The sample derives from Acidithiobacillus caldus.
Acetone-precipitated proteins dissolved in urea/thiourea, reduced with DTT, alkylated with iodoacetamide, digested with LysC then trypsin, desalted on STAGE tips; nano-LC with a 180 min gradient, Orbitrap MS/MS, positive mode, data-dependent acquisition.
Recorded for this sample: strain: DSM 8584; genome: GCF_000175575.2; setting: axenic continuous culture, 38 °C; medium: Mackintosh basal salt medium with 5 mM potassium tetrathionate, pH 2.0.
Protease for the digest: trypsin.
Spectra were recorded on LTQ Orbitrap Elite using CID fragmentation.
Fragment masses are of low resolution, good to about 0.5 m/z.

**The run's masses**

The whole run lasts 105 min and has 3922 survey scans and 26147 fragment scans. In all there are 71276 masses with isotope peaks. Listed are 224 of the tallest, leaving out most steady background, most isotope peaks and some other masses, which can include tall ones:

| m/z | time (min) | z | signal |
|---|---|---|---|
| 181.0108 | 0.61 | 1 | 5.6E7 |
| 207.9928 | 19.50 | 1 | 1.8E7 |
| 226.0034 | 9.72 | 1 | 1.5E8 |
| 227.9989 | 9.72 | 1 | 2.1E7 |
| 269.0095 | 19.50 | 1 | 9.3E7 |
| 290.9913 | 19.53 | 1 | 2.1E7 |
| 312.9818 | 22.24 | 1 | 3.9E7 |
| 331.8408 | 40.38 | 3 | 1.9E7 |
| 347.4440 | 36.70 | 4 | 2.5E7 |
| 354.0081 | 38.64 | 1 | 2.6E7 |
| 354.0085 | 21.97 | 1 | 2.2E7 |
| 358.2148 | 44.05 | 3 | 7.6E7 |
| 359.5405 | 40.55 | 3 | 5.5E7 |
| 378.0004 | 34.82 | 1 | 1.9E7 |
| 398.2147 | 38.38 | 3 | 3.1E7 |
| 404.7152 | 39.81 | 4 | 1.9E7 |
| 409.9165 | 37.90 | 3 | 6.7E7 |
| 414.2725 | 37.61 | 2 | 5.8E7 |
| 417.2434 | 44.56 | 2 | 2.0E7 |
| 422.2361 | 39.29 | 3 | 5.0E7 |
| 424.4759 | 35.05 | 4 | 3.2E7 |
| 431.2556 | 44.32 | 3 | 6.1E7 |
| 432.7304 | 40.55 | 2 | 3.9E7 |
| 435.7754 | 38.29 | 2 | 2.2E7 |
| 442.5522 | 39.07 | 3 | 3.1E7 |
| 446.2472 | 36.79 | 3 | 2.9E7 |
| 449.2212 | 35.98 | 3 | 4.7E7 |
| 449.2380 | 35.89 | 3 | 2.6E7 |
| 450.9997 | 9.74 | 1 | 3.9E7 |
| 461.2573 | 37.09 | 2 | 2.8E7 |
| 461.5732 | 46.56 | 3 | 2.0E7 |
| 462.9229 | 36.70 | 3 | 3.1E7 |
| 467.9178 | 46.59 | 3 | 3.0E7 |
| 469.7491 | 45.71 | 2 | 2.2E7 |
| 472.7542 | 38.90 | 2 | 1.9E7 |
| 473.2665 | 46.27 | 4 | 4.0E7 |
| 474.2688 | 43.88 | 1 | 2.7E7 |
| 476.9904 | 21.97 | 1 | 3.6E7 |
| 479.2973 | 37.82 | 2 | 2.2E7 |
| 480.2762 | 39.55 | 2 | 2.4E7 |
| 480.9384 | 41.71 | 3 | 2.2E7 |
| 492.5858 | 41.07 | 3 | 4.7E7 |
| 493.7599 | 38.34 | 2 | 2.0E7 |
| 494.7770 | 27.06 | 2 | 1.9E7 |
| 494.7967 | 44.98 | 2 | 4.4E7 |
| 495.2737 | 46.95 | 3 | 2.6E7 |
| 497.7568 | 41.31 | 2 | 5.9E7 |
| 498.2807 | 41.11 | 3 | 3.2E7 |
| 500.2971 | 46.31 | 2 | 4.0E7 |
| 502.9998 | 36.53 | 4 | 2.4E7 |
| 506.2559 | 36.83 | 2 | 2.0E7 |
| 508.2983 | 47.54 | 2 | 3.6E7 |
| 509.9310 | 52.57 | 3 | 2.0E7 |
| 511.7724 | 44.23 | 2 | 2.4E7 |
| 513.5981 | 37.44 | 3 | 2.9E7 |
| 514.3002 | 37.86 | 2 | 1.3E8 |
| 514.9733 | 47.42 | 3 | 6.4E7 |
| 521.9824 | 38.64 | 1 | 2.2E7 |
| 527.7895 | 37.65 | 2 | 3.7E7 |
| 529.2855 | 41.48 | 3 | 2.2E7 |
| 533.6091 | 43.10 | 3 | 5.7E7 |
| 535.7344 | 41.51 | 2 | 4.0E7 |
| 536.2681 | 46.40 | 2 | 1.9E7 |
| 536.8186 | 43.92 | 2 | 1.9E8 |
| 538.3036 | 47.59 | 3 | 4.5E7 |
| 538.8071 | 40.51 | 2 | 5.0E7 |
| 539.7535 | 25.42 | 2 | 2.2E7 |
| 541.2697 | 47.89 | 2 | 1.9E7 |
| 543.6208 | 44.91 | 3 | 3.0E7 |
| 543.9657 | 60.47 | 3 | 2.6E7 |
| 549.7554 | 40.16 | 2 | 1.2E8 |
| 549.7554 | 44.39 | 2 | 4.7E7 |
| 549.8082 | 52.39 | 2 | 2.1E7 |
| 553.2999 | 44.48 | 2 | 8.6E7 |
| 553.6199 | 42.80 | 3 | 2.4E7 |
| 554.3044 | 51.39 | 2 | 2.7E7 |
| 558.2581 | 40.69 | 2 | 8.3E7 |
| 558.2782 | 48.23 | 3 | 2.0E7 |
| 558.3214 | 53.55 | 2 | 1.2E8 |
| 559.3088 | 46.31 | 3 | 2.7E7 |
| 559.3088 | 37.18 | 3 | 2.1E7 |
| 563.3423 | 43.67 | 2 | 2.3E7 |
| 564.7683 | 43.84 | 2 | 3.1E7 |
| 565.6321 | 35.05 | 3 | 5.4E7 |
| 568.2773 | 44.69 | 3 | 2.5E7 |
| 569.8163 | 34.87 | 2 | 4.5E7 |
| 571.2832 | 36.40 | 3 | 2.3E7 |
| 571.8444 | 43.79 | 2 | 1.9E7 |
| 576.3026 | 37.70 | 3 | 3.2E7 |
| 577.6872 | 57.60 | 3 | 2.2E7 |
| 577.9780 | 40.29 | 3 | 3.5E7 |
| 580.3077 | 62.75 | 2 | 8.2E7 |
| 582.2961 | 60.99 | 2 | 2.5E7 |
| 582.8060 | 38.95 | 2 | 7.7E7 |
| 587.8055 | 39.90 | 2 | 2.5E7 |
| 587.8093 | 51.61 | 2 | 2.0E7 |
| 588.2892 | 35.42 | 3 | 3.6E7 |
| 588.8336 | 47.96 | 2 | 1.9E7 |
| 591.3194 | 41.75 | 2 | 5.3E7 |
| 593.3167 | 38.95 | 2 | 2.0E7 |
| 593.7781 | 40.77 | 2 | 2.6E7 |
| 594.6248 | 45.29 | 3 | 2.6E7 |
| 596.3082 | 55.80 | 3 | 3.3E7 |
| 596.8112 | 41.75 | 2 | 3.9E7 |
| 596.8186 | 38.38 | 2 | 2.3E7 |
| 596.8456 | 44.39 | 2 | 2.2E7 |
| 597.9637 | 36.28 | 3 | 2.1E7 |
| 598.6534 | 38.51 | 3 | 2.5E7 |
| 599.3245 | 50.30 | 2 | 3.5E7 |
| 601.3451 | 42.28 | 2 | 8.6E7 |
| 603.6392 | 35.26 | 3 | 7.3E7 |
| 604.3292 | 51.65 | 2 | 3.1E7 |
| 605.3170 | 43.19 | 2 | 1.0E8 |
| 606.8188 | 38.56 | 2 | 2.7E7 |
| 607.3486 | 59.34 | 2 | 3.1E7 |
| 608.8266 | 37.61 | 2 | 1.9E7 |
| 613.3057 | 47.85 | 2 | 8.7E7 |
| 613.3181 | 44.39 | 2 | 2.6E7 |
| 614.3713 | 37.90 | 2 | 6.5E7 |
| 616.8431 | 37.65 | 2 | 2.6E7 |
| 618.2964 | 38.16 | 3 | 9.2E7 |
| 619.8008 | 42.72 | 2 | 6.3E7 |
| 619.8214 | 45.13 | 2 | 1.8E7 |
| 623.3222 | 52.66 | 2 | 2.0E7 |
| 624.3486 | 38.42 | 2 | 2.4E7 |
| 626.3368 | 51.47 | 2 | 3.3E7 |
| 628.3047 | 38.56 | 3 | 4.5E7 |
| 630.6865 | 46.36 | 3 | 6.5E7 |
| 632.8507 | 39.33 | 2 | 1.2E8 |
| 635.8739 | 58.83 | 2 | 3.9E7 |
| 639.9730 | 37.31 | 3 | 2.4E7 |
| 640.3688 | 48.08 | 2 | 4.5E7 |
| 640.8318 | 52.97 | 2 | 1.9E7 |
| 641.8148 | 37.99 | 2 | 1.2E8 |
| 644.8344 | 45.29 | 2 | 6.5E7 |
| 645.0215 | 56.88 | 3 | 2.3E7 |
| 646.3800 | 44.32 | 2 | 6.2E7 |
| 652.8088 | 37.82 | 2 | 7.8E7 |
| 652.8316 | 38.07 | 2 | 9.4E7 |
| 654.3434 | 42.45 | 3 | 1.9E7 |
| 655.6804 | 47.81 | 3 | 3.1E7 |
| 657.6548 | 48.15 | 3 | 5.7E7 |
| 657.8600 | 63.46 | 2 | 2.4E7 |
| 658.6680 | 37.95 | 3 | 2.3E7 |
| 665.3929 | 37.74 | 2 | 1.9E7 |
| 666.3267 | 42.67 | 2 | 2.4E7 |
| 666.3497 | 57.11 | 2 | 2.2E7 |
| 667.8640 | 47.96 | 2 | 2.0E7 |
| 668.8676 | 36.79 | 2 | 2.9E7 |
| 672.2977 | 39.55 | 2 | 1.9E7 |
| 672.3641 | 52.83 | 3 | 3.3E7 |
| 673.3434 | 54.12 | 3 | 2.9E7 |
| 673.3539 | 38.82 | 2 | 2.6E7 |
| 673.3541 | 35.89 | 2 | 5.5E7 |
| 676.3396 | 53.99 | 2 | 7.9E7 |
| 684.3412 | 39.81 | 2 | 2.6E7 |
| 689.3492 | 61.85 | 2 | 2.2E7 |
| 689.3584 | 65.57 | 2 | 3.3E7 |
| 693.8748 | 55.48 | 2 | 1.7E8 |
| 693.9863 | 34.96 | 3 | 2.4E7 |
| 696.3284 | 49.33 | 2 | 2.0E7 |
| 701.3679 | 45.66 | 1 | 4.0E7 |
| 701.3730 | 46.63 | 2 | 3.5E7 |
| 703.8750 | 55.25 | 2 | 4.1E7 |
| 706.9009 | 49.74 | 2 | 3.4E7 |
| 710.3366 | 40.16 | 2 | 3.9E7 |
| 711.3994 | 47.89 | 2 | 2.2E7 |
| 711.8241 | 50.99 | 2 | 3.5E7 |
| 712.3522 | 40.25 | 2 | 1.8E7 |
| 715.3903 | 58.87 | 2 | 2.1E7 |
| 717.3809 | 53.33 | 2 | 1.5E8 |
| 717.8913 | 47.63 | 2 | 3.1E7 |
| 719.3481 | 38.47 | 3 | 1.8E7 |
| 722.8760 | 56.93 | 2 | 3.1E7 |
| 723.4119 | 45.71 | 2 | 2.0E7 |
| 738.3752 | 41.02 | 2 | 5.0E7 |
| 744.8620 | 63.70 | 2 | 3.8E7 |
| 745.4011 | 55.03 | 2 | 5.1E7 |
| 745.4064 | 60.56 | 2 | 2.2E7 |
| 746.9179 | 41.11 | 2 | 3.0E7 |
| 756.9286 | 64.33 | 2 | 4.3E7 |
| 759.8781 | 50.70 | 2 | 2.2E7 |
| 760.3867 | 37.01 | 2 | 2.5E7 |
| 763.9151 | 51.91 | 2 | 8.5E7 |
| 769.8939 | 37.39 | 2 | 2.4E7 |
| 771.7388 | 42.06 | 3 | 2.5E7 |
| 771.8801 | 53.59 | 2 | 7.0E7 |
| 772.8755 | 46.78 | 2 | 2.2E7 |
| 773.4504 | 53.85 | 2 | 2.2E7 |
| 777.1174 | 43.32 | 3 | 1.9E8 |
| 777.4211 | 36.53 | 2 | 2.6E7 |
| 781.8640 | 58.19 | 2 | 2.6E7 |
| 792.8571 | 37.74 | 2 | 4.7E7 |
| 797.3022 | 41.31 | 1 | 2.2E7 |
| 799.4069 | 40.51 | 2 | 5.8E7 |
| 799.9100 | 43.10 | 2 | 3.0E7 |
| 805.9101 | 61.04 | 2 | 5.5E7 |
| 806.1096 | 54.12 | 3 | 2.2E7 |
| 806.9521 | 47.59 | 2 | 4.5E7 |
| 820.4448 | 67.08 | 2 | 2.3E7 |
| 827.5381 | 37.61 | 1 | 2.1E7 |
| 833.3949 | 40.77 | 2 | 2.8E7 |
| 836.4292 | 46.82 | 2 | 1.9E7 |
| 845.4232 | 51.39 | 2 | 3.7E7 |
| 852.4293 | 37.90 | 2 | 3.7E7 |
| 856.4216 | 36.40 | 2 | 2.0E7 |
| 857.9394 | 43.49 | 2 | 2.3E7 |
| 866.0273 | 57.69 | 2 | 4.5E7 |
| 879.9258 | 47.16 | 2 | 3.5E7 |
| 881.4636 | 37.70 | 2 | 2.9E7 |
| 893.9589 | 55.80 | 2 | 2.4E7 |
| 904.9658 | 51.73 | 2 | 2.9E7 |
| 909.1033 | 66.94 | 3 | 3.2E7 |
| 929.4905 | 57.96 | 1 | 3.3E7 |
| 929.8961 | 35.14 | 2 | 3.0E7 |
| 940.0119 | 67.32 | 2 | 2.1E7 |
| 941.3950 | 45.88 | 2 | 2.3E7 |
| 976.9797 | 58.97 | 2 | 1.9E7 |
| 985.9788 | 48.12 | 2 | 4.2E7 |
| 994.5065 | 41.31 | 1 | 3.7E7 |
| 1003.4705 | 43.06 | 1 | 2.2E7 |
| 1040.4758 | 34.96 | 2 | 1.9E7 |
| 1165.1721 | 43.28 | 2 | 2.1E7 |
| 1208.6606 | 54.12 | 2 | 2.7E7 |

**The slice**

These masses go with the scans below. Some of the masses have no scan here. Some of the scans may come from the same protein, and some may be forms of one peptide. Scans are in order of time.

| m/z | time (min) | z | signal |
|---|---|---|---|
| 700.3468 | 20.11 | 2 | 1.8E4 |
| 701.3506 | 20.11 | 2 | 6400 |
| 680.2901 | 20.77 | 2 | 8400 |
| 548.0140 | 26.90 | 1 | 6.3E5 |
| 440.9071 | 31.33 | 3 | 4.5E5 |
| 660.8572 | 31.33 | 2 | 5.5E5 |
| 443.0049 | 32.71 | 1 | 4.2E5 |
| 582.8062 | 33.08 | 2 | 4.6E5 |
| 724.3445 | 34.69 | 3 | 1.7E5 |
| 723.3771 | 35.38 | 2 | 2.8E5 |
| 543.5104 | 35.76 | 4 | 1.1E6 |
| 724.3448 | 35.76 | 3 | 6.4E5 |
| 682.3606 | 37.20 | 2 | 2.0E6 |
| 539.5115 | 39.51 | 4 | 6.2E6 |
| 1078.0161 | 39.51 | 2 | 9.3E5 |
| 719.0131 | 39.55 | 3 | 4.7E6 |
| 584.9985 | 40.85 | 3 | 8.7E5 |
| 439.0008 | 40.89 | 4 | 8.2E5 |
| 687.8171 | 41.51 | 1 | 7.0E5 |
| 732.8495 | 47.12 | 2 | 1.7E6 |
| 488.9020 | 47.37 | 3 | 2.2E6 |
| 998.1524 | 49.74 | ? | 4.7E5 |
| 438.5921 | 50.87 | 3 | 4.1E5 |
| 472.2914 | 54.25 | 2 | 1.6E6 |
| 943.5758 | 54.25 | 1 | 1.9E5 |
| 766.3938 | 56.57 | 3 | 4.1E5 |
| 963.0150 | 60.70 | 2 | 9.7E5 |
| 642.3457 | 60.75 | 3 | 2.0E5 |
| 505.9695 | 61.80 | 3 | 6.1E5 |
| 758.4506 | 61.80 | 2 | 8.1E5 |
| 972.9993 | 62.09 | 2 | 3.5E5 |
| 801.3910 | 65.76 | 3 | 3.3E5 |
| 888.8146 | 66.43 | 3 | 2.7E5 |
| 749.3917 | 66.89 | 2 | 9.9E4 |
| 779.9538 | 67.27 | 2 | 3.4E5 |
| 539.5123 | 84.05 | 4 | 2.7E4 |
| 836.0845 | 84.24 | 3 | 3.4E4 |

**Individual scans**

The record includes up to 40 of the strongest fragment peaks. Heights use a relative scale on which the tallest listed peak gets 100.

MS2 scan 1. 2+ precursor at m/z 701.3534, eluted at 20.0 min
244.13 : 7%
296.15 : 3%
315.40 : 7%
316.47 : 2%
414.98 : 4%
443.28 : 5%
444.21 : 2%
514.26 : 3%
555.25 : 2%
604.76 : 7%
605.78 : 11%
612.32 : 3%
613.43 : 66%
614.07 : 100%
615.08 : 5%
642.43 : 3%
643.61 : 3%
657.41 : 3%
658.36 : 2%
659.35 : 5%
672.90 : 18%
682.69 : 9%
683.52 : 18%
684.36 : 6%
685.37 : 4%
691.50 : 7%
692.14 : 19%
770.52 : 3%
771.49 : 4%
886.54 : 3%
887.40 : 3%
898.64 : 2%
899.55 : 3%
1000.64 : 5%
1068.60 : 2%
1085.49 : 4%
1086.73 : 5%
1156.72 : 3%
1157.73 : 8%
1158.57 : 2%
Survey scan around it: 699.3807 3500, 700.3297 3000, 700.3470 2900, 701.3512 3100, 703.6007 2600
Peak annotations:
* 613.43 = y11²⁺
* 692.14 = precursor-NH3²⁺
* 691.50 = precursor-H2O²⁺
* 443.28 = y4
* 1085.49 = b10
* 514.26 = y5
* 770.52 = y7
* 612.32 = b6-H2O
* 642.43 = y6
* 886.54 = b8
* 1068.60 = b10-NH3
Candidate: SSPETQQQAQAPK picked at isotope +2 85%; alternatively SSPETQQ[+0.9840]QAQAPK picked at isotope +1 5%
Deamidation and a 13C precursor both add about 1 Da.

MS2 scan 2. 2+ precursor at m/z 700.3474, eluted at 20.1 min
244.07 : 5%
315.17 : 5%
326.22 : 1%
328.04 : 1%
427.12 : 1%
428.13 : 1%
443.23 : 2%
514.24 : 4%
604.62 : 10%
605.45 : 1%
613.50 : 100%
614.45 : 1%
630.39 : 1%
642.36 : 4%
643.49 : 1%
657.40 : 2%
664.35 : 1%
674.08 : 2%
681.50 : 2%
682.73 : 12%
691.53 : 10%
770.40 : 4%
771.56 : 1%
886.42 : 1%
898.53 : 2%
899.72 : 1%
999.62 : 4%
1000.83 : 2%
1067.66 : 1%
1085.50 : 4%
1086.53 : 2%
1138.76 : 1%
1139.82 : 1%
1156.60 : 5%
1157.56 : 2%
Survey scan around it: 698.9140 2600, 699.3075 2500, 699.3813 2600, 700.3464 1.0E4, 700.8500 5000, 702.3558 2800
Peak annotations:
* 613.50 = y11²⁺
* 691.53 = precursor-H2O²⁺
* 604.62 = y11-H2O²⁺
* 1156.60 = b11
* 315.17 = y3
* 1085.50 = b10
* 770.40 = y7
* 999.62 = y9
* 642.36 = y6
* 514.24 = y5
* 898.53 = y8
* 1086.53 = b10 M+1
* 443.23 = y4
* 1157.56 = b11 M+1
* 771.56 = y7 M+1
* 899.72 = y8 M+1
* 643.49 = y6 M+1
* 886.42 = b8
Candidate: SSPETQQQAQAPK 99%

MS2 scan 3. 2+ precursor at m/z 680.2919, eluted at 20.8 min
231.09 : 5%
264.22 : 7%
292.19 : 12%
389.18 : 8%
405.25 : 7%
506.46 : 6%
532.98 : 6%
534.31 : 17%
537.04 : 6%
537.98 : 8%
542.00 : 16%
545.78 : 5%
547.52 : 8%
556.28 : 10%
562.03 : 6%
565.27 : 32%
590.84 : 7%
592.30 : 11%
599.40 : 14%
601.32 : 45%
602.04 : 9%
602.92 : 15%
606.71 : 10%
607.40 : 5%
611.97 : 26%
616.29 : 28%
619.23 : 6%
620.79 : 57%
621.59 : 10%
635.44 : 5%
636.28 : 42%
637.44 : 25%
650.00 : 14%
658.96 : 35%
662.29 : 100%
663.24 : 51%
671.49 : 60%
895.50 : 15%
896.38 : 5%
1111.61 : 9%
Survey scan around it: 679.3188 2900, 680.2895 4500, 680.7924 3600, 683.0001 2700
Peak annotations:
* 671.49 = precursor-H2O²⁺
* 620.79 = b11²⁺
* 601.32 = y11²⁺
* 895.50 = b8
* 592.30 = y11-H2O²⁺
* 556.28 = b10²⁺
* 1111.61 = b10
* 231.09 = y2-H2O
* 896.38 = b8 M+1
Candidate: [+43.0058]-DAGHDKEVSEET 80%

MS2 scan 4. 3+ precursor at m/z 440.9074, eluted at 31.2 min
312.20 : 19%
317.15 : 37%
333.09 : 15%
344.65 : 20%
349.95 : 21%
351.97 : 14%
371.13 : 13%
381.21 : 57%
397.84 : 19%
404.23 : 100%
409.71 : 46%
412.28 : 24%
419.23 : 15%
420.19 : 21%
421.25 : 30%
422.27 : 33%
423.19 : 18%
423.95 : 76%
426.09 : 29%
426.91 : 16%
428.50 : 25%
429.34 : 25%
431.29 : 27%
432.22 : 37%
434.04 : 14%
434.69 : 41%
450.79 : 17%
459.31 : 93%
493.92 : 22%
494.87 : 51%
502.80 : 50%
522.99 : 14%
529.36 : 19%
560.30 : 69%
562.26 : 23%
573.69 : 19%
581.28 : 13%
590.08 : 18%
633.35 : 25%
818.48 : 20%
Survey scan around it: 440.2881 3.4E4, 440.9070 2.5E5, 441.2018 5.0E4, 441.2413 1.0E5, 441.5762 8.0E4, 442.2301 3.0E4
Peak annotations:
* 404.23 = y4
* 459.31 = b8²⁺
* 560.30 = y6
* 381.21 = b6²⁺
* 502.80 = b9²⁺
* 409.71 = b7²⁺
* 317.15 = y3
* 633.35 = b5
* 562.26 = b4
* 493.92 = b9-H2O²⁺
* 344.65 = y7²⁺
* 818.48 = b7
* 529.36 = b10-H2O²⁺
Candidate: RYLEAQGVSAAR 99%

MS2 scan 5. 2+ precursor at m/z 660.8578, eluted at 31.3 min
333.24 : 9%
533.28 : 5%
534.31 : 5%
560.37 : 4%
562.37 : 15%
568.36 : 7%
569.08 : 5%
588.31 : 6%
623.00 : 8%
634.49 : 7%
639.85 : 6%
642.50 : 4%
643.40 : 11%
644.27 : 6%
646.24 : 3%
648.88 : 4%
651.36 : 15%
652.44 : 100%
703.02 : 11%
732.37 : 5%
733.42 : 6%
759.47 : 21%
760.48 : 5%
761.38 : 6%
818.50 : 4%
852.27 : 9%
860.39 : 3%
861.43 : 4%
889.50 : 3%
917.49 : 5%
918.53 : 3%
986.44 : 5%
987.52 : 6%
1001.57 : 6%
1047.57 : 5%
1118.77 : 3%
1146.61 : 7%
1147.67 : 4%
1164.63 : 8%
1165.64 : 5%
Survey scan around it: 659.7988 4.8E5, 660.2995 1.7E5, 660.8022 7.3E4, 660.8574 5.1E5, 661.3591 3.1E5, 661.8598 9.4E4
The same neutral mass as scan 4, in a different charge state and at about the same time. Recurring here: scan 4's b4, b7 and y6.
Peak annotations:
* 759.47 = y8
* 651.36 = precursor-H2O²⁺
* 562.37 = b4
* 1164.63 = y11
* 987.52 = b9-NH3
* 733.42 = a6
* 761.38 = b6
* 1001.57 = y10
* 760.48 = y8 M+1
* 1047.57 = a10
* 917.49 = b8
* 534.31 = a4
* 986.44 = b9-H2O
* 1165.64 = y11 M+1
* 818.50 = b7
* 560.37 = y6
* 918.53 = b8 M+1
* 889.50 = a8
Candidate: RYLEAQGVSAAR 99%

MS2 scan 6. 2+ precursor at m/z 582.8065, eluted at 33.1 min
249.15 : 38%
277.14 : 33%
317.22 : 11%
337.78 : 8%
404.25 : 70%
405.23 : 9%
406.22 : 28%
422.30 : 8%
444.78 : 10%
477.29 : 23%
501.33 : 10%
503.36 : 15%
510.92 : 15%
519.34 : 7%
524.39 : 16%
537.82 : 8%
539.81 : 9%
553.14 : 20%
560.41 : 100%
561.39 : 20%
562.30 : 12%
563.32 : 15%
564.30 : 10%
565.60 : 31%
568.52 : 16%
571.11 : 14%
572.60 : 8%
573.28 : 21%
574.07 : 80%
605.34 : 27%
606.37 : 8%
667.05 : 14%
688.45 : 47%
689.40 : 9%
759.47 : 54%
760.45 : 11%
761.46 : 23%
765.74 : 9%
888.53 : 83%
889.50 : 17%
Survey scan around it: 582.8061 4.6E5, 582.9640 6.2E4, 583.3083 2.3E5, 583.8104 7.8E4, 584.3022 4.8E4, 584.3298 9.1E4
Against scan 4, the neutral mass is about 156.10 Da lighter. The peaks in common include scan 4's y3, y4 and y6. Shifted by that mass: scan 4's b4 to 406.22 (b3 here), b5 to 477.29 (b4 here).
Peak annotations:
* 560.41 = y6
* 888.53 = y9
* 574.07 = precursor-H2O²⁺
* 404.25 = y4
* 759.47 = y8
* 688.45 = y7
* 249.15 = a2
* 277.14 = b2
* 406.22 = b3
* 605.34 = b5
* 477.29 = b4
* 761.46 = b7
* 561.39 = y6 M+1
* 889.50 = y9 M+1
* 503.36 = y5
* 317.22 = y3
* 760.45 = y8 M+1
* 444.78 = y9²⁺
* 501.33 = y10²⁺
* 689.40 = y7 M+1
* 405.23 = y4 M+1
* 606.37 = b5 M+1
Candidate: YLEAQGVSAAR 99%

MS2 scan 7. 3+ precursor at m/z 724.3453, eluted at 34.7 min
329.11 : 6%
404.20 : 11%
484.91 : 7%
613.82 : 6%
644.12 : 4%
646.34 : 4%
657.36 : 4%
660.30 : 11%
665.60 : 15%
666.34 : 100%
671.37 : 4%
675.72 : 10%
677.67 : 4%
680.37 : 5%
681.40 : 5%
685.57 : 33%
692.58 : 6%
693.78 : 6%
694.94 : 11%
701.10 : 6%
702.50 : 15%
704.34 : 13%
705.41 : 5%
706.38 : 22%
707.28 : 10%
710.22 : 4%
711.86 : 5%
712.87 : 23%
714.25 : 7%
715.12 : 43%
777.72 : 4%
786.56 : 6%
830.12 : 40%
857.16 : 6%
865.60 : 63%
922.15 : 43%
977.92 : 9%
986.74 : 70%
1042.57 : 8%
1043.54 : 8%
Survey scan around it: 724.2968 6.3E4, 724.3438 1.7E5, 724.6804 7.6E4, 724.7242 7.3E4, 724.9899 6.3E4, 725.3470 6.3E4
Peak annotations:
* 986.74 = y17²⁺
* 865.60 = y15²⁺
* 922.15 = y16²⁺
* 830.12 = y14²⁺
* 665.60 = y11²⁺
* 660.30 = b12²⁺
* 675.72 = b18³⁺
* 977.92 = y17-NH3²⁺ or y17-H2O²⁺
* 329.11 = b3
* 786.56 = y13²⁺
Candidate: AQEIASQNAQFMM[+15.9949]NHAHVK 50%; alternatively AQEIASQNAQFM[+15.9949]MNHAHVK 35%
The fragments leave the site open.

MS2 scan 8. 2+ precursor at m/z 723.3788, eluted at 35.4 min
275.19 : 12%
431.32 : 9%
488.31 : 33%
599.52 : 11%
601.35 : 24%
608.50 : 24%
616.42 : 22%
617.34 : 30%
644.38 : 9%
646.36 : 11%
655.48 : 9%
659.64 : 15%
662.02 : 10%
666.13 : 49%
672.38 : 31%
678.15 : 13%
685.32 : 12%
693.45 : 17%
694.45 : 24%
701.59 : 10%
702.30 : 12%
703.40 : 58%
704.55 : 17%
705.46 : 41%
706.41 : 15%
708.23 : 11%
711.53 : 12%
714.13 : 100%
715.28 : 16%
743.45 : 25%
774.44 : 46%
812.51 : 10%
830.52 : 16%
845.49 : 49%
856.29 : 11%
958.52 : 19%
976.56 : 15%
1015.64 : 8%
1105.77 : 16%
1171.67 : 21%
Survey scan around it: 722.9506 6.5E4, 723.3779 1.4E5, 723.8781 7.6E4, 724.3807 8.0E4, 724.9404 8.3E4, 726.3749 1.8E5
Peak annotations:
* 714.13 = precursor-H2O²⁺
* 703.40 = y8
* 845.49 = y10
* 774.44 = y9
* 488.31 = y6
* 672.38 = b6
* 617.34 = y13²⁺
* 743.45 = b7
* 608.50 = y13-H2O²⁺
* 601.35 = b5
* 616.42 = y7
* 1171.67 = b12
* 958.52 = b9
* 704.55 = y8 M+1
* 830.52 = b8
* 976.56 = y11
* 275.19 = y3
* 812.51 = b8-H2O
* 431.32 = y5
* 655.48 = b6-NH3
* 644.38 = a6
* 1015.64 = b10
Candidate: VLQEMAASQGGVGAK 99%

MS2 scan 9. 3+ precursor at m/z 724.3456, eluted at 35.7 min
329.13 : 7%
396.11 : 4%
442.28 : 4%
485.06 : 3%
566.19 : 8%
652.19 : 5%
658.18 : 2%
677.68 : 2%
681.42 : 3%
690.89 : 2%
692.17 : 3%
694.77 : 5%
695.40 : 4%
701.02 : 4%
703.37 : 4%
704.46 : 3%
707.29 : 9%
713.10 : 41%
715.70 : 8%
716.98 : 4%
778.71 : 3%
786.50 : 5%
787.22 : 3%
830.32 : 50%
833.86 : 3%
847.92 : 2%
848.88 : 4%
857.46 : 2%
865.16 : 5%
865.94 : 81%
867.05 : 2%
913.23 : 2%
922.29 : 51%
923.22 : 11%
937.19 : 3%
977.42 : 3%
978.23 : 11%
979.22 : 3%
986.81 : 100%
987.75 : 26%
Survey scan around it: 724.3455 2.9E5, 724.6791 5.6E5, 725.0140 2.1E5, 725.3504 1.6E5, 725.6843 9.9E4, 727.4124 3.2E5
Peak annotations:
* 986.81 = y17²⁺
* 922.29 = y16²⁺
* 830.32 = y14²⁺
* 566.19 = y9²⁺
* 329.13 = b3
* 786.50 = y13²⁺
* 442.28 = b4
Candidate: AQEIASQNAQFM[+15.9949]MNHAHVK 45%; alternatively AQEIASQNAQFMM[+15.9949]NHAHVK 40%
The fragments leave the site open.

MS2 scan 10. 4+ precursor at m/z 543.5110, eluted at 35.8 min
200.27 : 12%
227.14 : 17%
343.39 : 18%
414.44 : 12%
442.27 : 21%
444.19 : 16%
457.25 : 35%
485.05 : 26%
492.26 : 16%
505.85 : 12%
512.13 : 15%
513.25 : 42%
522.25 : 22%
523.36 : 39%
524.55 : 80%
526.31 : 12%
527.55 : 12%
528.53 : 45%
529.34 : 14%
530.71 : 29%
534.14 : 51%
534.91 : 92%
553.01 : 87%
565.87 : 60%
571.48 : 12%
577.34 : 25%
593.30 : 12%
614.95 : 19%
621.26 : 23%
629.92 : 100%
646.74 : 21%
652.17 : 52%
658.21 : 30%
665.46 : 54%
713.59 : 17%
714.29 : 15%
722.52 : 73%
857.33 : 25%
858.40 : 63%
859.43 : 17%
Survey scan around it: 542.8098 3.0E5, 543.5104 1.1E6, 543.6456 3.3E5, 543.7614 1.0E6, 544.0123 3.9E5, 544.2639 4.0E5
Peak annotations:
* 629.92 = y10²⁺
* 524.55 = y13³⁺
* 722.52 = y12²⁺
* 565.87 = y9²⁺
* 665.46 = y11²⁺
* 513.25 = b5
* 457.25 = b9²⁺
* 658.21 = y17³⁺
* 577.34 = y15³⁺
* 442.27 = b4
* 492.26 = y8²⁺
* 444.19 = y11³⁺
* 200.27 = b2
Candidate: AQEIASQNAQFMM[+15.9949]NHAHVK 50%; alternatively AQEIASQNAQFM[+15.9949]MNHAHVK 50%
The fragments leave the site open.

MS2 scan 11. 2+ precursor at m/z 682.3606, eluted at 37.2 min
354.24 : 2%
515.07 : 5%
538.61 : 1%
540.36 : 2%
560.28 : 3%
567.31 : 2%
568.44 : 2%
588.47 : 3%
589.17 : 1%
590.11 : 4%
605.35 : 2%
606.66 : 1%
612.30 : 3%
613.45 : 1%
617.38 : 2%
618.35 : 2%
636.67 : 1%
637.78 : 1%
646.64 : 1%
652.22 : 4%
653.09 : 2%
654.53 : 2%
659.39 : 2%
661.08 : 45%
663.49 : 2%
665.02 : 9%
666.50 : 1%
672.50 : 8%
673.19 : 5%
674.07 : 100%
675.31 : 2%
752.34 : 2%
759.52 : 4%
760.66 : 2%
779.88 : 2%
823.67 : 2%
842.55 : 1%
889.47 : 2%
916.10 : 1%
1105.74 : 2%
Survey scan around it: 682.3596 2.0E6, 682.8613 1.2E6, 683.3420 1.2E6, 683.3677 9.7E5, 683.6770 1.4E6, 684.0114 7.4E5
Peak annotations: no ion series assigned
Candidate: no confident match

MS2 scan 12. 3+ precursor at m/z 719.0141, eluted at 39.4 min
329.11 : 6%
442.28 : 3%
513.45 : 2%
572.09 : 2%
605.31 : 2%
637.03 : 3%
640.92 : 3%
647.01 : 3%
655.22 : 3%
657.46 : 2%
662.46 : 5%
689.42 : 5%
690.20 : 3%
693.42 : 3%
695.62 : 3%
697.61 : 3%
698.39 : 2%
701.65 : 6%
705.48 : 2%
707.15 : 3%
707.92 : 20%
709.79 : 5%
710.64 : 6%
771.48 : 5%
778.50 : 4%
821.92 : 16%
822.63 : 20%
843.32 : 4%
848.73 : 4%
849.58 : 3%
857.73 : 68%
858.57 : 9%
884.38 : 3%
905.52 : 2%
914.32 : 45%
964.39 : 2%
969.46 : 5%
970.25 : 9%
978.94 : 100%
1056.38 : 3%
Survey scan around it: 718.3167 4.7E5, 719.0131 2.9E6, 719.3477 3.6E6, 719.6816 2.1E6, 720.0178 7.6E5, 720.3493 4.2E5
Peak annotations:
* 978.94 = y17²⁺
* 857.73 = y15²⁺
* 914.32 = y16²⁺
* 821.92 = y14²⁺
* 329.11 = b3
* 778.50 = y13²⁺
* 442.28 = b4
* 513.45 = b5
* 705.48 = y6
* 657.46 = y11²⁺
Candidate: AQEIASQNAQFMMNHAHVK 90%

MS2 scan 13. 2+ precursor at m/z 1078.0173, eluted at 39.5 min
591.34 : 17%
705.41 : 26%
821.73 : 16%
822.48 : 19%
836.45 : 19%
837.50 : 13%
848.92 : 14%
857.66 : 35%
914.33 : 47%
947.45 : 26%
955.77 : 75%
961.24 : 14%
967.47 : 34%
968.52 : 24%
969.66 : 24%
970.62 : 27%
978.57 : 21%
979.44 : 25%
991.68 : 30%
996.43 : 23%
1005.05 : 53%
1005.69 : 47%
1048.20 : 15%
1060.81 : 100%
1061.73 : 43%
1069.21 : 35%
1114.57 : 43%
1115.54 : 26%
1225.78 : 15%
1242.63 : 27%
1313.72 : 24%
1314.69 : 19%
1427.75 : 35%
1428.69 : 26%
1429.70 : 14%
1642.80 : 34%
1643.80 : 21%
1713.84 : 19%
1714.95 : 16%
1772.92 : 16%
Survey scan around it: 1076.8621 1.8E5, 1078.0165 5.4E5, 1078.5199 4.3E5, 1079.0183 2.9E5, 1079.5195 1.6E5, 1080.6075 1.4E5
Same neutral mass as scan 12, at another charge and at about the same time. The peaks in common include that scan's y6, y15²⁺, y16²⁺ and y17²⁺.
Peak annotations:
* 955.77 = b17²⁺
* 1005.05 = b18²⁺
* 914.33 = y16²⁺
* 1114.57 = y9
* 1427.75 = y12
* 857.66 = y15²⁺
* 1069.21 = precursor-H2O²⁺
* 967.47 = y8
* 1642.80 = y14
* 1242.63 = y10
* 705.41 = y6
* 1428.69 = y12 M+1
* 1115.54 = y9 M+1
* 969.66 = y17-H2O²⁺
* 968.52 = y8 M+1
* 1313.72 = y11
* 978.57 = y17²⁺
* 1643.80 = y14 M+1
* 1713.84 = y15
* 836.45 = y7
* 1314.69 = y11 M+1
* 591.34 = y5
* 1714.95 = y15 M+1
* 1772.92 = b16
* 837.50 = y7 M+1
Candidate: AQEIASQNAQFMMNHAHVK 99%

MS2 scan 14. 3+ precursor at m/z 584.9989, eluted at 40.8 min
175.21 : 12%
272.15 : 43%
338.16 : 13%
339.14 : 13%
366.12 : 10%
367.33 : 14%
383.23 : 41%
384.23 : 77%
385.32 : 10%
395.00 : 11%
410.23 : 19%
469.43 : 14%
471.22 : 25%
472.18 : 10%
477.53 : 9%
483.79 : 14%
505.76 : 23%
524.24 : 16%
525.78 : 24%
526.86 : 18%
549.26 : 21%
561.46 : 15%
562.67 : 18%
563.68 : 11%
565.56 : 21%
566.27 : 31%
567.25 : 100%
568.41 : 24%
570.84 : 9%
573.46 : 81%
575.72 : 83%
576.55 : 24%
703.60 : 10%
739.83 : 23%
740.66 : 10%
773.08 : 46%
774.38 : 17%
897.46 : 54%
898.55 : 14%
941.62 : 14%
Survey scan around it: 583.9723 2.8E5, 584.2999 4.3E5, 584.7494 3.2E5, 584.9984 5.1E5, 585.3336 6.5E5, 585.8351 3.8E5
Peak annotations:
* 567.25 = b11-H2O²⁺
* 773.08 = y14²⁺
* 383.23 = y10³⁺
* 525.78 = y9²⁺
* 739.83 = b14²⁺
* 565.56 = y10-H2O²⁺
* 561.46 = y15³⁺
* 469.43 = y8²⁺
* 477.53 = b9²⁺
Candidate: AHGLINPIHVVPDDKK 99%

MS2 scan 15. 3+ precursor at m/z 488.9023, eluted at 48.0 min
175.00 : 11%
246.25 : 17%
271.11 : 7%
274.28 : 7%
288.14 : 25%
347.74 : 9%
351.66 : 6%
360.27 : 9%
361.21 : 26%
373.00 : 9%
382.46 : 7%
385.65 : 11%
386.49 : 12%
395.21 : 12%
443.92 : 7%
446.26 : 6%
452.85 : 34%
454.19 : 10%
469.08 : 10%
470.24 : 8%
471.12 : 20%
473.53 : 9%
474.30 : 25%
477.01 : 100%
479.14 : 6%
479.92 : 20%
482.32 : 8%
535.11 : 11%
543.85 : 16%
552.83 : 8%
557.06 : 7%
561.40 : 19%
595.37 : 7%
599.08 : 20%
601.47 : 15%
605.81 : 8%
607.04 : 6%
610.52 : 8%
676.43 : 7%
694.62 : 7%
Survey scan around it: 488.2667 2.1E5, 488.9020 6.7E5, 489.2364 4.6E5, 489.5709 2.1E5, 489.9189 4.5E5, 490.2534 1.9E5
Peak annotations:
* 452.85 = b8²⁺
* 361.21 = y3
* 474.30 = y4
* 561.40 = y5
* 246.25 = y2
* 543.85 = b10-H2O²⁺
* 601.47 = b11-H2O²⁺
* 395.21 = b7²⁺
* 175.00 = y1
* 610.52 = b11²⁺
* 552.83 = b10²⁺
* 382.46 = y7²⁺
* 676.43 = y6
* 351.66 = b6²⁺
Candidate: VHFGFNSDSLDAR 99%

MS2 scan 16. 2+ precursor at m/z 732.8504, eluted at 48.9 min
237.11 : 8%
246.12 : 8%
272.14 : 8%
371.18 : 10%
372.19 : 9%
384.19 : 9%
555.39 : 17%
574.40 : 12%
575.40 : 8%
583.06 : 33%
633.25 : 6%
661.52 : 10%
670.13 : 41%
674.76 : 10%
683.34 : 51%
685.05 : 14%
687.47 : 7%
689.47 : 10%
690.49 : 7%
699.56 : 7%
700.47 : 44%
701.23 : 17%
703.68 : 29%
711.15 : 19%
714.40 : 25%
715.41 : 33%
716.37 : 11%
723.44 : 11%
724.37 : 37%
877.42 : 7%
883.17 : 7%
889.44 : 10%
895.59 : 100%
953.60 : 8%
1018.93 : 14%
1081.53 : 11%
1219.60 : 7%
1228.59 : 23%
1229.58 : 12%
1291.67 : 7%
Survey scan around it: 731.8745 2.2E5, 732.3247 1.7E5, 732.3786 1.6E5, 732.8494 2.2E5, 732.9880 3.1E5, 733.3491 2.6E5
Peak annotations:
* 683.34 = y12²⁺
* 1228.59 = y11
* 1229.58 = y11 M+1
* 1081.53 = y10
* 384.19 = b3
* 237.11 = b2
* 246.12 = y2
* 877.42 = y8
* 1219.60 = b11
Candidate: VHFGFNSDSLDAR 90%

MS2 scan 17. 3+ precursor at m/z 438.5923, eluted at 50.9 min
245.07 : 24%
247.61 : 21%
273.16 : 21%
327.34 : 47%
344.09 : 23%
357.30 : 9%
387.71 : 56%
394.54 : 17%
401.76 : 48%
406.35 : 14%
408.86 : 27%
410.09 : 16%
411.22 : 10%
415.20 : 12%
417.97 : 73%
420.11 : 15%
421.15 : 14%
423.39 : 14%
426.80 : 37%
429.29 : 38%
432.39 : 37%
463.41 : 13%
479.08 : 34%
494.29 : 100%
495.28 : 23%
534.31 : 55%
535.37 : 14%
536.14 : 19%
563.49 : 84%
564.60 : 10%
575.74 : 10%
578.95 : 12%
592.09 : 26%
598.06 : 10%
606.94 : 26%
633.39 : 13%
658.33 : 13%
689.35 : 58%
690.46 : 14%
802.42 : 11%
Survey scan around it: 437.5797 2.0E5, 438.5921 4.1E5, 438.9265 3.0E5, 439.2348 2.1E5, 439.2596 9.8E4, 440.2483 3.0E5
Peak annotations:
* 494.29 = y4
* 401.76 = b7-H2O²⁺
* 429.29 = y7²⁺
* 479.08 = y8²⁺
* 245.07 = b2
* 495.28 = y4 M+1
* 247.61 = y4²⁺
* 802.42 = b7-H2O
Candidate: EDIVHLLPIHK 75%

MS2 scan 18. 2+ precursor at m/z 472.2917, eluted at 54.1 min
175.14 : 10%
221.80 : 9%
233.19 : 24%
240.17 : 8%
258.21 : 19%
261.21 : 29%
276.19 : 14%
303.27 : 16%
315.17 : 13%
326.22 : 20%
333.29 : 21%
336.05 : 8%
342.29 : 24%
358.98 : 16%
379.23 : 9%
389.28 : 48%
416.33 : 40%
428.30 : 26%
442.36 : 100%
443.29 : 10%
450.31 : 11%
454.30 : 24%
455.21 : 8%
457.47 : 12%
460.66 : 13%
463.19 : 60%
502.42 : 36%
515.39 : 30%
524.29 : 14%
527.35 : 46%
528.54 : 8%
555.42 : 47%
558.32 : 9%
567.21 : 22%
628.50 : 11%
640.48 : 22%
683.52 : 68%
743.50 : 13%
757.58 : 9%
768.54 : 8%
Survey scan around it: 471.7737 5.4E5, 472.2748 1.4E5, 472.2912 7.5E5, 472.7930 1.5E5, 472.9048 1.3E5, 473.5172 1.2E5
Peak annotations:
* 442.36 = y4
* 683.52 = y6
* 463.19 = precursor-H2O²⁺
* 389.28 = b3
* 555.42 = y5
* 502.42 = b4
* 261.21 = b2
* 342.29 = y6²⁺
* 233.19 = a2
* 175.14 = y1
* 443.29 = y4 M+1
* 221.80 = y4²⁺
Candidate: FLQIPLGR 95%

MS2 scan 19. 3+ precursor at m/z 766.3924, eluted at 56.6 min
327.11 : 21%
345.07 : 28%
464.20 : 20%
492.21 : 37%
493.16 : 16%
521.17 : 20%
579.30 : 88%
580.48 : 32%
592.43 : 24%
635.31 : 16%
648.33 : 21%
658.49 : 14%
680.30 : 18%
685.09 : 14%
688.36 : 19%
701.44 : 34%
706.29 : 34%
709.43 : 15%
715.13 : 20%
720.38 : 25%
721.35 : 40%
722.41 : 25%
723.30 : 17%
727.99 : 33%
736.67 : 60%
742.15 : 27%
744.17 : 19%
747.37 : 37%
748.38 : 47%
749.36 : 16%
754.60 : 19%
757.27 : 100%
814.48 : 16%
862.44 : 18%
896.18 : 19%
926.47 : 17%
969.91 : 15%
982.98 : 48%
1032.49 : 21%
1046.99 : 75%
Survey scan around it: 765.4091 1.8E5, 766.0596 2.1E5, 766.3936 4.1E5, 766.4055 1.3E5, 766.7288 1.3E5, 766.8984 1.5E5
Peak annotations:
* 1046.99 = b19²⁺
* 982.98 = b18²⁺
* 721.35 = b6-NH3
* 706.29 = b13²⁺
* 701.44 = y6
* 742.15 = b14²⁺
* 720.38 = b6-H2O
* 862.44 = b16²⁺
* 926.47 = b17²⁺
* 814.48 = y7
Candidate: AAFYREDDTTGLAALQQLQGK picked at isotope +1 90%

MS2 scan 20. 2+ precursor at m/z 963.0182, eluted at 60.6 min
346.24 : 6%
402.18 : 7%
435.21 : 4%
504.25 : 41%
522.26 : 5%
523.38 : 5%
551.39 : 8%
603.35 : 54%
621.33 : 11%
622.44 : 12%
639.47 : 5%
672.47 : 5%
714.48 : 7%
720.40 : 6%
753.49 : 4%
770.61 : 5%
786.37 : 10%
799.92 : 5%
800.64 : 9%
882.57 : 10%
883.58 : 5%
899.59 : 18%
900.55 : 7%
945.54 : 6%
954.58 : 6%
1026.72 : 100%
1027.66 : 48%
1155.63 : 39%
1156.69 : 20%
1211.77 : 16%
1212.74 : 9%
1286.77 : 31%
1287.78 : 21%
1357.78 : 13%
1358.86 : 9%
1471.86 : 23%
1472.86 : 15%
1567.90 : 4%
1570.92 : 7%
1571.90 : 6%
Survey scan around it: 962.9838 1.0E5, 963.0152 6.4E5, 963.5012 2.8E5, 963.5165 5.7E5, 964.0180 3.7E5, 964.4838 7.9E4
Peak annotations:
* 1026.72 = y9
* 1027.66 = y9 M+1
* 1155.63 = y10
* 1286.77 = y11
* 1471.86 = y13
* 1287.78 = y11 M+1
* 1156.69 = y10 M+1
* 899.59 = b9
* 1472.86 = y13 M+1
* 1357.78 = y12
* 622.44 = b7-NH3
* 882.57 = b9-NH3
* 786.37 = y14²⁺
* 800.64 = y7
* 1358.86 = y12 M+1
* 551.39 = b6-NH3
* 1570.92 = y14
* 900.55 = b9 M+1
* 1571.90 = y14 M+1
* 672.47 = y6
* 770.61 = b8
* 639.47 = b7
* 883.58 = b9-NH3 M+1
* 753.49 = b8-NH3
Candidate: IGAIVNAMEPEQELALAR 90%

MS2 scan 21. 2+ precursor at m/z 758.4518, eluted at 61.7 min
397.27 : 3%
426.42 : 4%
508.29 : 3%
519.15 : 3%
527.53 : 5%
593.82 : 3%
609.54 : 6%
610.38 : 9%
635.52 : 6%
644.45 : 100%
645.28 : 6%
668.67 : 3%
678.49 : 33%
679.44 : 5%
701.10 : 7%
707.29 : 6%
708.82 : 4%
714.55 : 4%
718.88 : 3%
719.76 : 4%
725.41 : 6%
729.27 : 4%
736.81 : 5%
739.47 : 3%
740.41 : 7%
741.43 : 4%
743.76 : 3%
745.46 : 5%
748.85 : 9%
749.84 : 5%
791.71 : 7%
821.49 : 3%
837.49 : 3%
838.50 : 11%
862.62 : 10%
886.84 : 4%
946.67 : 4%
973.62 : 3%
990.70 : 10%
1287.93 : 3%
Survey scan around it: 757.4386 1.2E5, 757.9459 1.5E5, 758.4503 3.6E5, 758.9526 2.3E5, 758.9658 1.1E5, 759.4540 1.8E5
Peak annotations:
* 644.45 = y12²⁺
* 678.49 = y6
* 838.50 = b8
* 990.70 = y9
* 862.62 = y8
* 791.71 = y7
* 701.10 = y13²⁺
* 725.41 = b7
* 679.44 = y6 M+1
* 508.29 = b5-H2O
* 821.49 = b8-NH3
* 973.62 = y9-NH3
* 397.27 = y3
* 1287.93 = y12
Candidate: DIPSLQAIPAIIHK 99%

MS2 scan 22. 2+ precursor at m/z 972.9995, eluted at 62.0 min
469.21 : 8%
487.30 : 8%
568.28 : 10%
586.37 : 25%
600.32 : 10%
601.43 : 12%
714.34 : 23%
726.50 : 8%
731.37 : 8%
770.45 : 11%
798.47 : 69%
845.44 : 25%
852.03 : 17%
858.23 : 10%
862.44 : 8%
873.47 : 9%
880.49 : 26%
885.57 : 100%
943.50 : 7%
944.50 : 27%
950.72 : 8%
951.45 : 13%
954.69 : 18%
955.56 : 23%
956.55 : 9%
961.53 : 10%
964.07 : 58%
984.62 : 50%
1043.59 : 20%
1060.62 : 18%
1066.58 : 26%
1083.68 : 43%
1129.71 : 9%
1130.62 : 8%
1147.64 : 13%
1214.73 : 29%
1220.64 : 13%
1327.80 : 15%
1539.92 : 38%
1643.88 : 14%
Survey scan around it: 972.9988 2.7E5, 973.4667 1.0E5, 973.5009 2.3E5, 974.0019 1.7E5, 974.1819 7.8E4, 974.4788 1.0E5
Peak annotations:
* 885.57 = y9
* 798.47 = y8
* 964.07 = precursor-H2O²⁺
* 984.62 = y10
* 1083.68 = y11
* 1539.92 = y15
* 1214.73 = y12
* 944.50 = b8-NH3
* 1066.58 = y11-NH3
* 845.44 = b7-NH3
* 586.37 = y6
* 714.34 = b6-NH3
* 1043.59 = b9-NH3
* 1060.62 = b9
* 852.03 = y16²⁺
* 1327.80 = y13
* 1643.88 = a16
* 1147.64 = b10
* 601.43 = b5-NH3
* 770.45 = y15²⁺
* 600.32 = b5-H2O
* 961.53 = b8
* 862.44 = b7
* 487.30 = y5
* 731.37 = b6
* 943.50 = b8-H2O
Candidate: QNYPDLMVVSPDVGGVVR 99%

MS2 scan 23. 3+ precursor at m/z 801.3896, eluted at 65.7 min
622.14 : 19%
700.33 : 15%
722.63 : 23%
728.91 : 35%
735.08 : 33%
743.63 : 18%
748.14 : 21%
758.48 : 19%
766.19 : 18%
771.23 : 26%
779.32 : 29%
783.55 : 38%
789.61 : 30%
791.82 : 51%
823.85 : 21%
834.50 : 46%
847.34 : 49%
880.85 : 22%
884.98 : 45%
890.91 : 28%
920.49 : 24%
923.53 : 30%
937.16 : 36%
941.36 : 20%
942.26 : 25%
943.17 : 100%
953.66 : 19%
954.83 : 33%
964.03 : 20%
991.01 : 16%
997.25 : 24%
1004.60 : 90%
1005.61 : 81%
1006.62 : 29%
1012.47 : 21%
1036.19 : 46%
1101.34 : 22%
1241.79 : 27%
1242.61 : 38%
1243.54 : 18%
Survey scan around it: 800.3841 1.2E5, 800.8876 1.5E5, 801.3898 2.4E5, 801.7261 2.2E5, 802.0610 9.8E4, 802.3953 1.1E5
Peak annotations: no ion series assigned
Candidate: unknown

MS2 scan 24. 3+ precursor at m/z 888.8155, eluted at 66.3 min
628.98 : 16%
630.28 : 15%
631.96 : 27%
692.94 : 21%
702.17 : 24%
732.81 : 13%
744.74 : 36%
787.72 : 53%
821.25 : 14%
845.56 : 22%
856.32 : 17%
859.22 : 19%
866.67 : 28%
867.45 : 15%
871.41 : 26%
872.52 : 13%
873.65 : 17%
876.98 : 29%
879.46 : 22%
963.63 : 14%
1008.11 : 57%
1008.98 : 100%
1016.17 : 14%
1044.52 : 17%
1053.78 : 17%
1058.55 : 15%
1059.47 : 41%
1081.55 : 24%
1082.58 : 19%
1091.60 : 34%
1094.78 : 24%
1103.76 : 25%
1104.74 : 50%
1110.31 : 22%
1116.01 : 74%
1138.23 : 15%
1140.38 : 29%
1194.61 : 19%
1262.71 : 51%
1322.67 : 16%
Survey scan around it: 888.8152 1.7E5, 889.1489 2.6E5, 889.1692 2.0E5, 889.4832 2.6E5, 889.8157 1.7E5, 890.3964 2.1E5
Peak annotations:
* 787.72 = y16²⁺
* 1262.71 = y13
* 1091.60 = b10
* 631.96 = y13²⁺
* 702.17 = b13²⁺
* 1094.78 = y11
* 1110.31 = b21²⁺
* 692.94 = b13-H2O²⁺
* 1053.78 = b20²⁺
* 963.63 = y10
Candidate: VIHEQIQSGVPTIPAMGAYLINAGGK 60%

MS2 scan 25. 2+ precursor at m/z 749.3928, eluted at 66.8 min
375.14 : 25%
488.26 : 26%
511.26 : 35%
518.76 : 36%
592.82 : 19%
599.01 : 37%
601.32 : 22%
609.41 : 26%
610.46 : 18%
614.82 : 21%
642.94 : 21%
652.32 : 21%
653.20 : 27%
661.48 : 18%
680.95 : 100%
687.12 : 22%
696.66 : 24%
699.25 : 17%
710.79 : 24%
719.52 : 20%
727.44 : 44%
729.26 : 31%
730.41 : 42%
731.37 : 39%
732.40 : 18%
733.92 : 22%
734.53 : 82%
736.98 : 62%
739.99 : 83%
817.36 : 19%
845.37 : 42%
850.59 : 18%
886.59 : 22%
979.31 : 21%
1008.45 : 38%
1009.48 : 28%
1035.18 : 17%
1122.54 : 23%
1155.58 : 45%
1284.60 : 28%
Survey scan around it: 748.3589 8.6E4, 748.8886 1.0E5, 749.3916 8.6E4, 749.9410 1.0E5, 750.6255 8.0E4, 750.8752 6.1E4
Peak annotations: no ion series assigned
Candidate: unknown

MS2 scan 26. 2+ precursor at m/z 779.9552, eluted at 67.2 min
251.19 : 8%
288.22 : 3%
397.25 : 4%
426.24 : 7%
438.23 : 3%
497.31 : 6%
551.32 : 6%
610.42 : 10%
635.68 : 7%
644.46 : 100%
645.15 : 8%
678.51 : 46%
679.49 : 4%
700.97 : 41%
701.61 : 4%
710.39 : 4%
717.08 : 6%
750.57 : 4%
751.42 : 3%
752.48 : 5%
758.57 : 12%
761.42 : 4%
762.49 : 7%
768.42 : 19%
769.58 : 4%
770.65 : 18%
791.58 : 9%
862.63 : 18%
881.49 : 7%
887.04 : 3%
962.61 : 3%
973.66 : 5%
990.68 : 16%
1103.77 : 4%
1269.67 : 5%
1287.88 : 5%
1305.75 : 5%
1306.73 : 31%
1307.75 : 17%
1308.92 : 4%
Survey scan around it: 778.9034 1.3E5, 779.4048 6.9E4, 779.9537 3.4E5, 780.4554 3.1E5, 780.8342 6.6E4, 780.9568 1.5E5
Against scan 21, the neutral mass is about 43.01 Da heavier. Recurring here: scan 21's y3, y6, y7, y8, y9, y12, y12²⁺ and y13²⁺. Moved by the same mass: scan 21's b7 to 768.42, b8 to 881.49.
Peak annotations:
* 644.46 = y12²⁺
* 678.51 = y6
* 700.97 = y13²⁺
* 768.42 = b7
* 862.63 = y8
* 990.68 = y9
* 791.58 = y7
* 881.49 = b8
* 551.32 = b5-H2O
* 973.66 = y9-NH3
* 1287.88 = y12
* 750.57 = b7-H2O
* 397.25 = y3
* 1103.77 = y10
* 769.58 = b7 M+1
* 438.23 = b4-H2O
Candidate: [+43.0058]-DIPSLQAIPAIIHK 85%

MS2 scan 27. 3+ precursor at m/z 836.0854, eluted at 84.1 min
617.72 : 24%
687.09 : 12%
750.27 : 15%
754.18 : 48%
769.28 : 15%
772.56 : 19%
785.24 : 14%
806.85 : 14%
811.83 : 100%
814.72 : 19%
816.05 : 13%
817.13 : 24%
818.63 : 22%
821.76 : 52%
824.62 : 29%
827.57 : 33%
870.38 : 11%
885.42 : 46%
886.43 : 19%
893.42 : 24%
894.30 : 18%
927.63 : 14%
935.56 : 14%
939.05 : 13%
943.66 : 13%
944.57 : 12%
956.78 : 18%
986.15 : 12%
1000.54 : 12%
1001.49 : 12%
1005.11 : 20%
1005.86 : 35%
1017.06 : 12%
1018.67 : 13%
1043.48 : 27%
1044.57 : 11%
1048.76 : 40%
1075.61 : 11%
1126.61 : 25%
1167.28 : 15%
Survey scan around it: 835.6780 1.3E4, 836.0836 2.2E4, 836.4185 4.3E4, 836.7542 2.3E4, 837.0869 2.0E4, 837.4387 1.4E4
Peak annotations:
* 811.83 = y14²⁺
* 754.18 = y13²⁺
* 885.42 = b8
* 1005.11 = y18²⁺
* 772.56 = y7
* 886.43 = b8 M+1
* 935.56 = y8
* 1000.54 = b9
* 1017.06 = b18²⁺
Candidate: VRLEGNTDDRGTQEYNLALGER 90%

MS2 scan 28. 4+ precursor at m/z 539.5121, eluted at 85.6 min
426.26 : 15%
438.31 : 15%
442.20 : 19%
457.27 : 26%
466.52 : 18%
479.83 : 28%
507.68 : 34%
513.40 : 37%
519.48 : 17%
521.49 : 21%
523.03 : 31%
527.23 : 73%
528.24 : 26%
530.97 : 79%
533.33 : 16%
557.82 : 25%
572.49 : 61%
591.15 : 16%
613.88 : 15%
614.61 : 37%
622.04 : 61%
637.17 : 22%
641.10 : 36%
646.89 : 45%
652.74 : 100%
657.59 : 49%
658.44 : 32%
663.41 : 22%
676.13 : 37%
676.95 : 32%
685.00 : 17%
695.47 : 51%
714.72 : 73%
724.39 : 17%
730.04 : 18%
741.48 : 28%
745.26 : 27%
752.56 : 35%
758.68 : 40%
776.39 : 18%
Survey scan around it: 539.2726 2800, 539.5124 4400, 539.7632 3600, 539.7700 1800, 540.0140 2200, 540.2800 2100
Same neutral mass as scan 12, at another charge, but 46 min later. Shared peaks include that scan's b4, b5 and y11²⁺.
Peak annotations:
* 714.72 = y12²⁺
* 622.04 = y10²⁺
* 657.59 = y11²⁺
* 513.40 = b5
* 457.27 = b9²⁺
* 557.82 = y9²⁺
* 521.49 = b10²⁺
* 442.20 = b4
* 519.48 = y13³⁺
* 591.15 = y5
Candidate: AQEIASQNAQFMMNHAHVK 99%

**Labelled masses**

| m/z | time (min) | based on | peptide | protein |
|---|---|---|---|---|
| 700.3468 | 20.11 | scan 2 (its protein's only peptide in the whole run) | SSPETQQQAQAPK | Adenylate cyclase (A0A1E7Z0Y6) (rests on one peptide) |
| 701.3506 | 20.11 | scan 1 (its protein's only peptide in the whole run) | SSPETQQQAQAPK picked at isotope +2 | Adenylate cyclase (A0A1E7Z0Y6) (rests on one peptide) |
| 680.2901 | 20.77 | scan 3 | [+43.0058]-DAGHDKEVSEET (uncertain) | ParB-like N-terminal domain-containing protein (A0A1E7YQ82), if the peptide is right |
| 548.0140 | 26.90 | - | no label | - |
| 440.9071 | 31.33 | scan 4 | RYLEAQGVSAAR | pal |
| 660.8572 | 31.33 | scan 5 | RYLEAQGVSAAR | pal |
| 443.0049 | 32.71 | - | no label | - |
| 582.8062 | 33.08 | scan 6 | YLEAQGVSAAR | pal |
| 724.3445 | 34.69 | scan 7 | AQEIASQNAQFMM[+15.9949]NHAHVK (site uncertain) | pal |
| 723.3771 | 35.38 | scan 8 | VLQEMAASQGGVGAK | purH |
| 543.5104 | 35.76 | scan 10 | AQEIASQNAQFMM[+15.9949]NHAHVK (site uncertain) | pal |
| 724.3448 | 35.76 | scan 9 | AQEIASQNAQFM[+15.9949]MNHAHVK (site uncertain) | pal |
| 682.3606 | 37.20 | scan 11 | no label | - |
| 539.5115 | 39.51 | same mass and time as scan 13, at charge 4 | AQEIASQNAQFMMNHAHVK | pal |
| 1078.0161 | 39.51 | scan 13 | AQEIASQNAQFMMNHAHVK | pal |
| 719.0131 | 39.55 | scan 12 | AQEIASQNAQFMMNHAHVK | pal |
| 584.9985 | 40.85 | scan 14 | AHGLINPIHVVPDDKK | ParB-like N-terminal domain-containing protein (A0A1E7YQ82) |
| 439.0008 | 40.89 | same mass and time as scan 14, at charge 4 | AHGLINPIHVVPDDKK | ParB-like N-terminal domain-containing protein (A0A1E7YQ82) |
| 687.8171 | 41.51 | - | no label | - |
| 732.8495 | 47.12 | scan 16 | VHFGFNSDSLDAR | pal |
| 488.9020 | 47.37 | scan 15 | VHFGFNSDSLDAR | pal |
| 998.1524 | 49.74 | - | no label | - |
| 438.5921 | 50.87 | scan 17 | EDIVHLLPIHK (uncertain) | ParB-like N-terminal domain-containing protein (A0A1E7YQ82), if the peptide is right |
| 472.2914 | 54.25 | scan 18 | FLQIPLGR | prs |
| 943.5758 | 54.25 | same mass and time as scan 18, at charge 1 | FLQIPLGR | prs |
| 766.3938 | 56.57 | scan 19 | AAFYREDDTTGLAALQQLQGK picked at isotope +1 | purH |
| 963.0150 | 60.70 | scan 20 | IGAIVNAMEPEQELALAR | Octaprenyl diphosphate synthase (A0A1E7YN64) |
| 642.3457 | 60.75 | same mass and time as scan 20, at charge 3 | IGAIVNAMEPEQELALAR | Octaprenyl diphosphate synthase (A0A1E7YN64) |
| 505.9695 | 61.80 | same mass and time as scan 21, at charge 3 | DIPSLQAIPAIIHK | ParB-like N-terminal domain-containing protein (A0A1E7YQ82) |
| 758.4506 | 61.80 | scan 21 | DIPSLQAIPAIIHK | ParB-like N-terminal domain-containing protein (A0A1E7YQ82) |
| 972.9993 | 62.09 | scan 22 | QNYPDLMVVSPDVGGVVR | prs |
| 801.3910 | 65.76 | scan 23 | no label | - |
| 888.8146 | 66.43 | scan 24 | VIHEQIQSGVPTIPAMGAYLINAGGK (uncertain) | Octaprenyl diphosphate synthase (A0A1E7YN64), if the peptide is right |
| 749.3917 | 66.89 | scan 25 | no label | - |
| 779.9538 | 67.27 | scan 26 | [+43.0058]-DIPSLQAIPAIIHK | ParB-like N-terminal domain-containing protein (A0A1E7YQ82) |
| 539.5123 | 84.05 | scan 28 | AQEIASQNAQFMMNHAHVK | pal |
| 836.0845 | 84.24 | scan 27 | VRLEGNTDDRGTQEYNLALGER | pal |

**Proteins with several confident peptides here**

- Scans 4, 5, 6, 7, 9, 10, 12, 13, 15, 16, 27 and 28: 5 peptides of Peptidoglycan-associated lipoprotein (pal, A0A1E7YUL5). These scans cover residues 84-137 and 144-155 of its 193 residues.
- Scans 8 and 19: 2 peptides of Bifunctional purine biosynthesis protein PurH (purH, A0A1E7YPZ7). These scans cover residues 155-169 and 229-249 of its 521 residues.
- Scans 14, 21 and 26: 2 peptides of ParB-like N-terminal domain-containing protein (BAE27_02315, A0A1E7YQ82). These scans cover residues 75-90 and 112-125 of its 331 residues. Scans 3 and 17 may belong here too.
- Scans 18 and 22: 2 peptides of Ribose-phosphate pyrophosphokinase (prs, A0A1E7YJR3). These scans cover residues 24-31 and 160-177 of its 315 residues.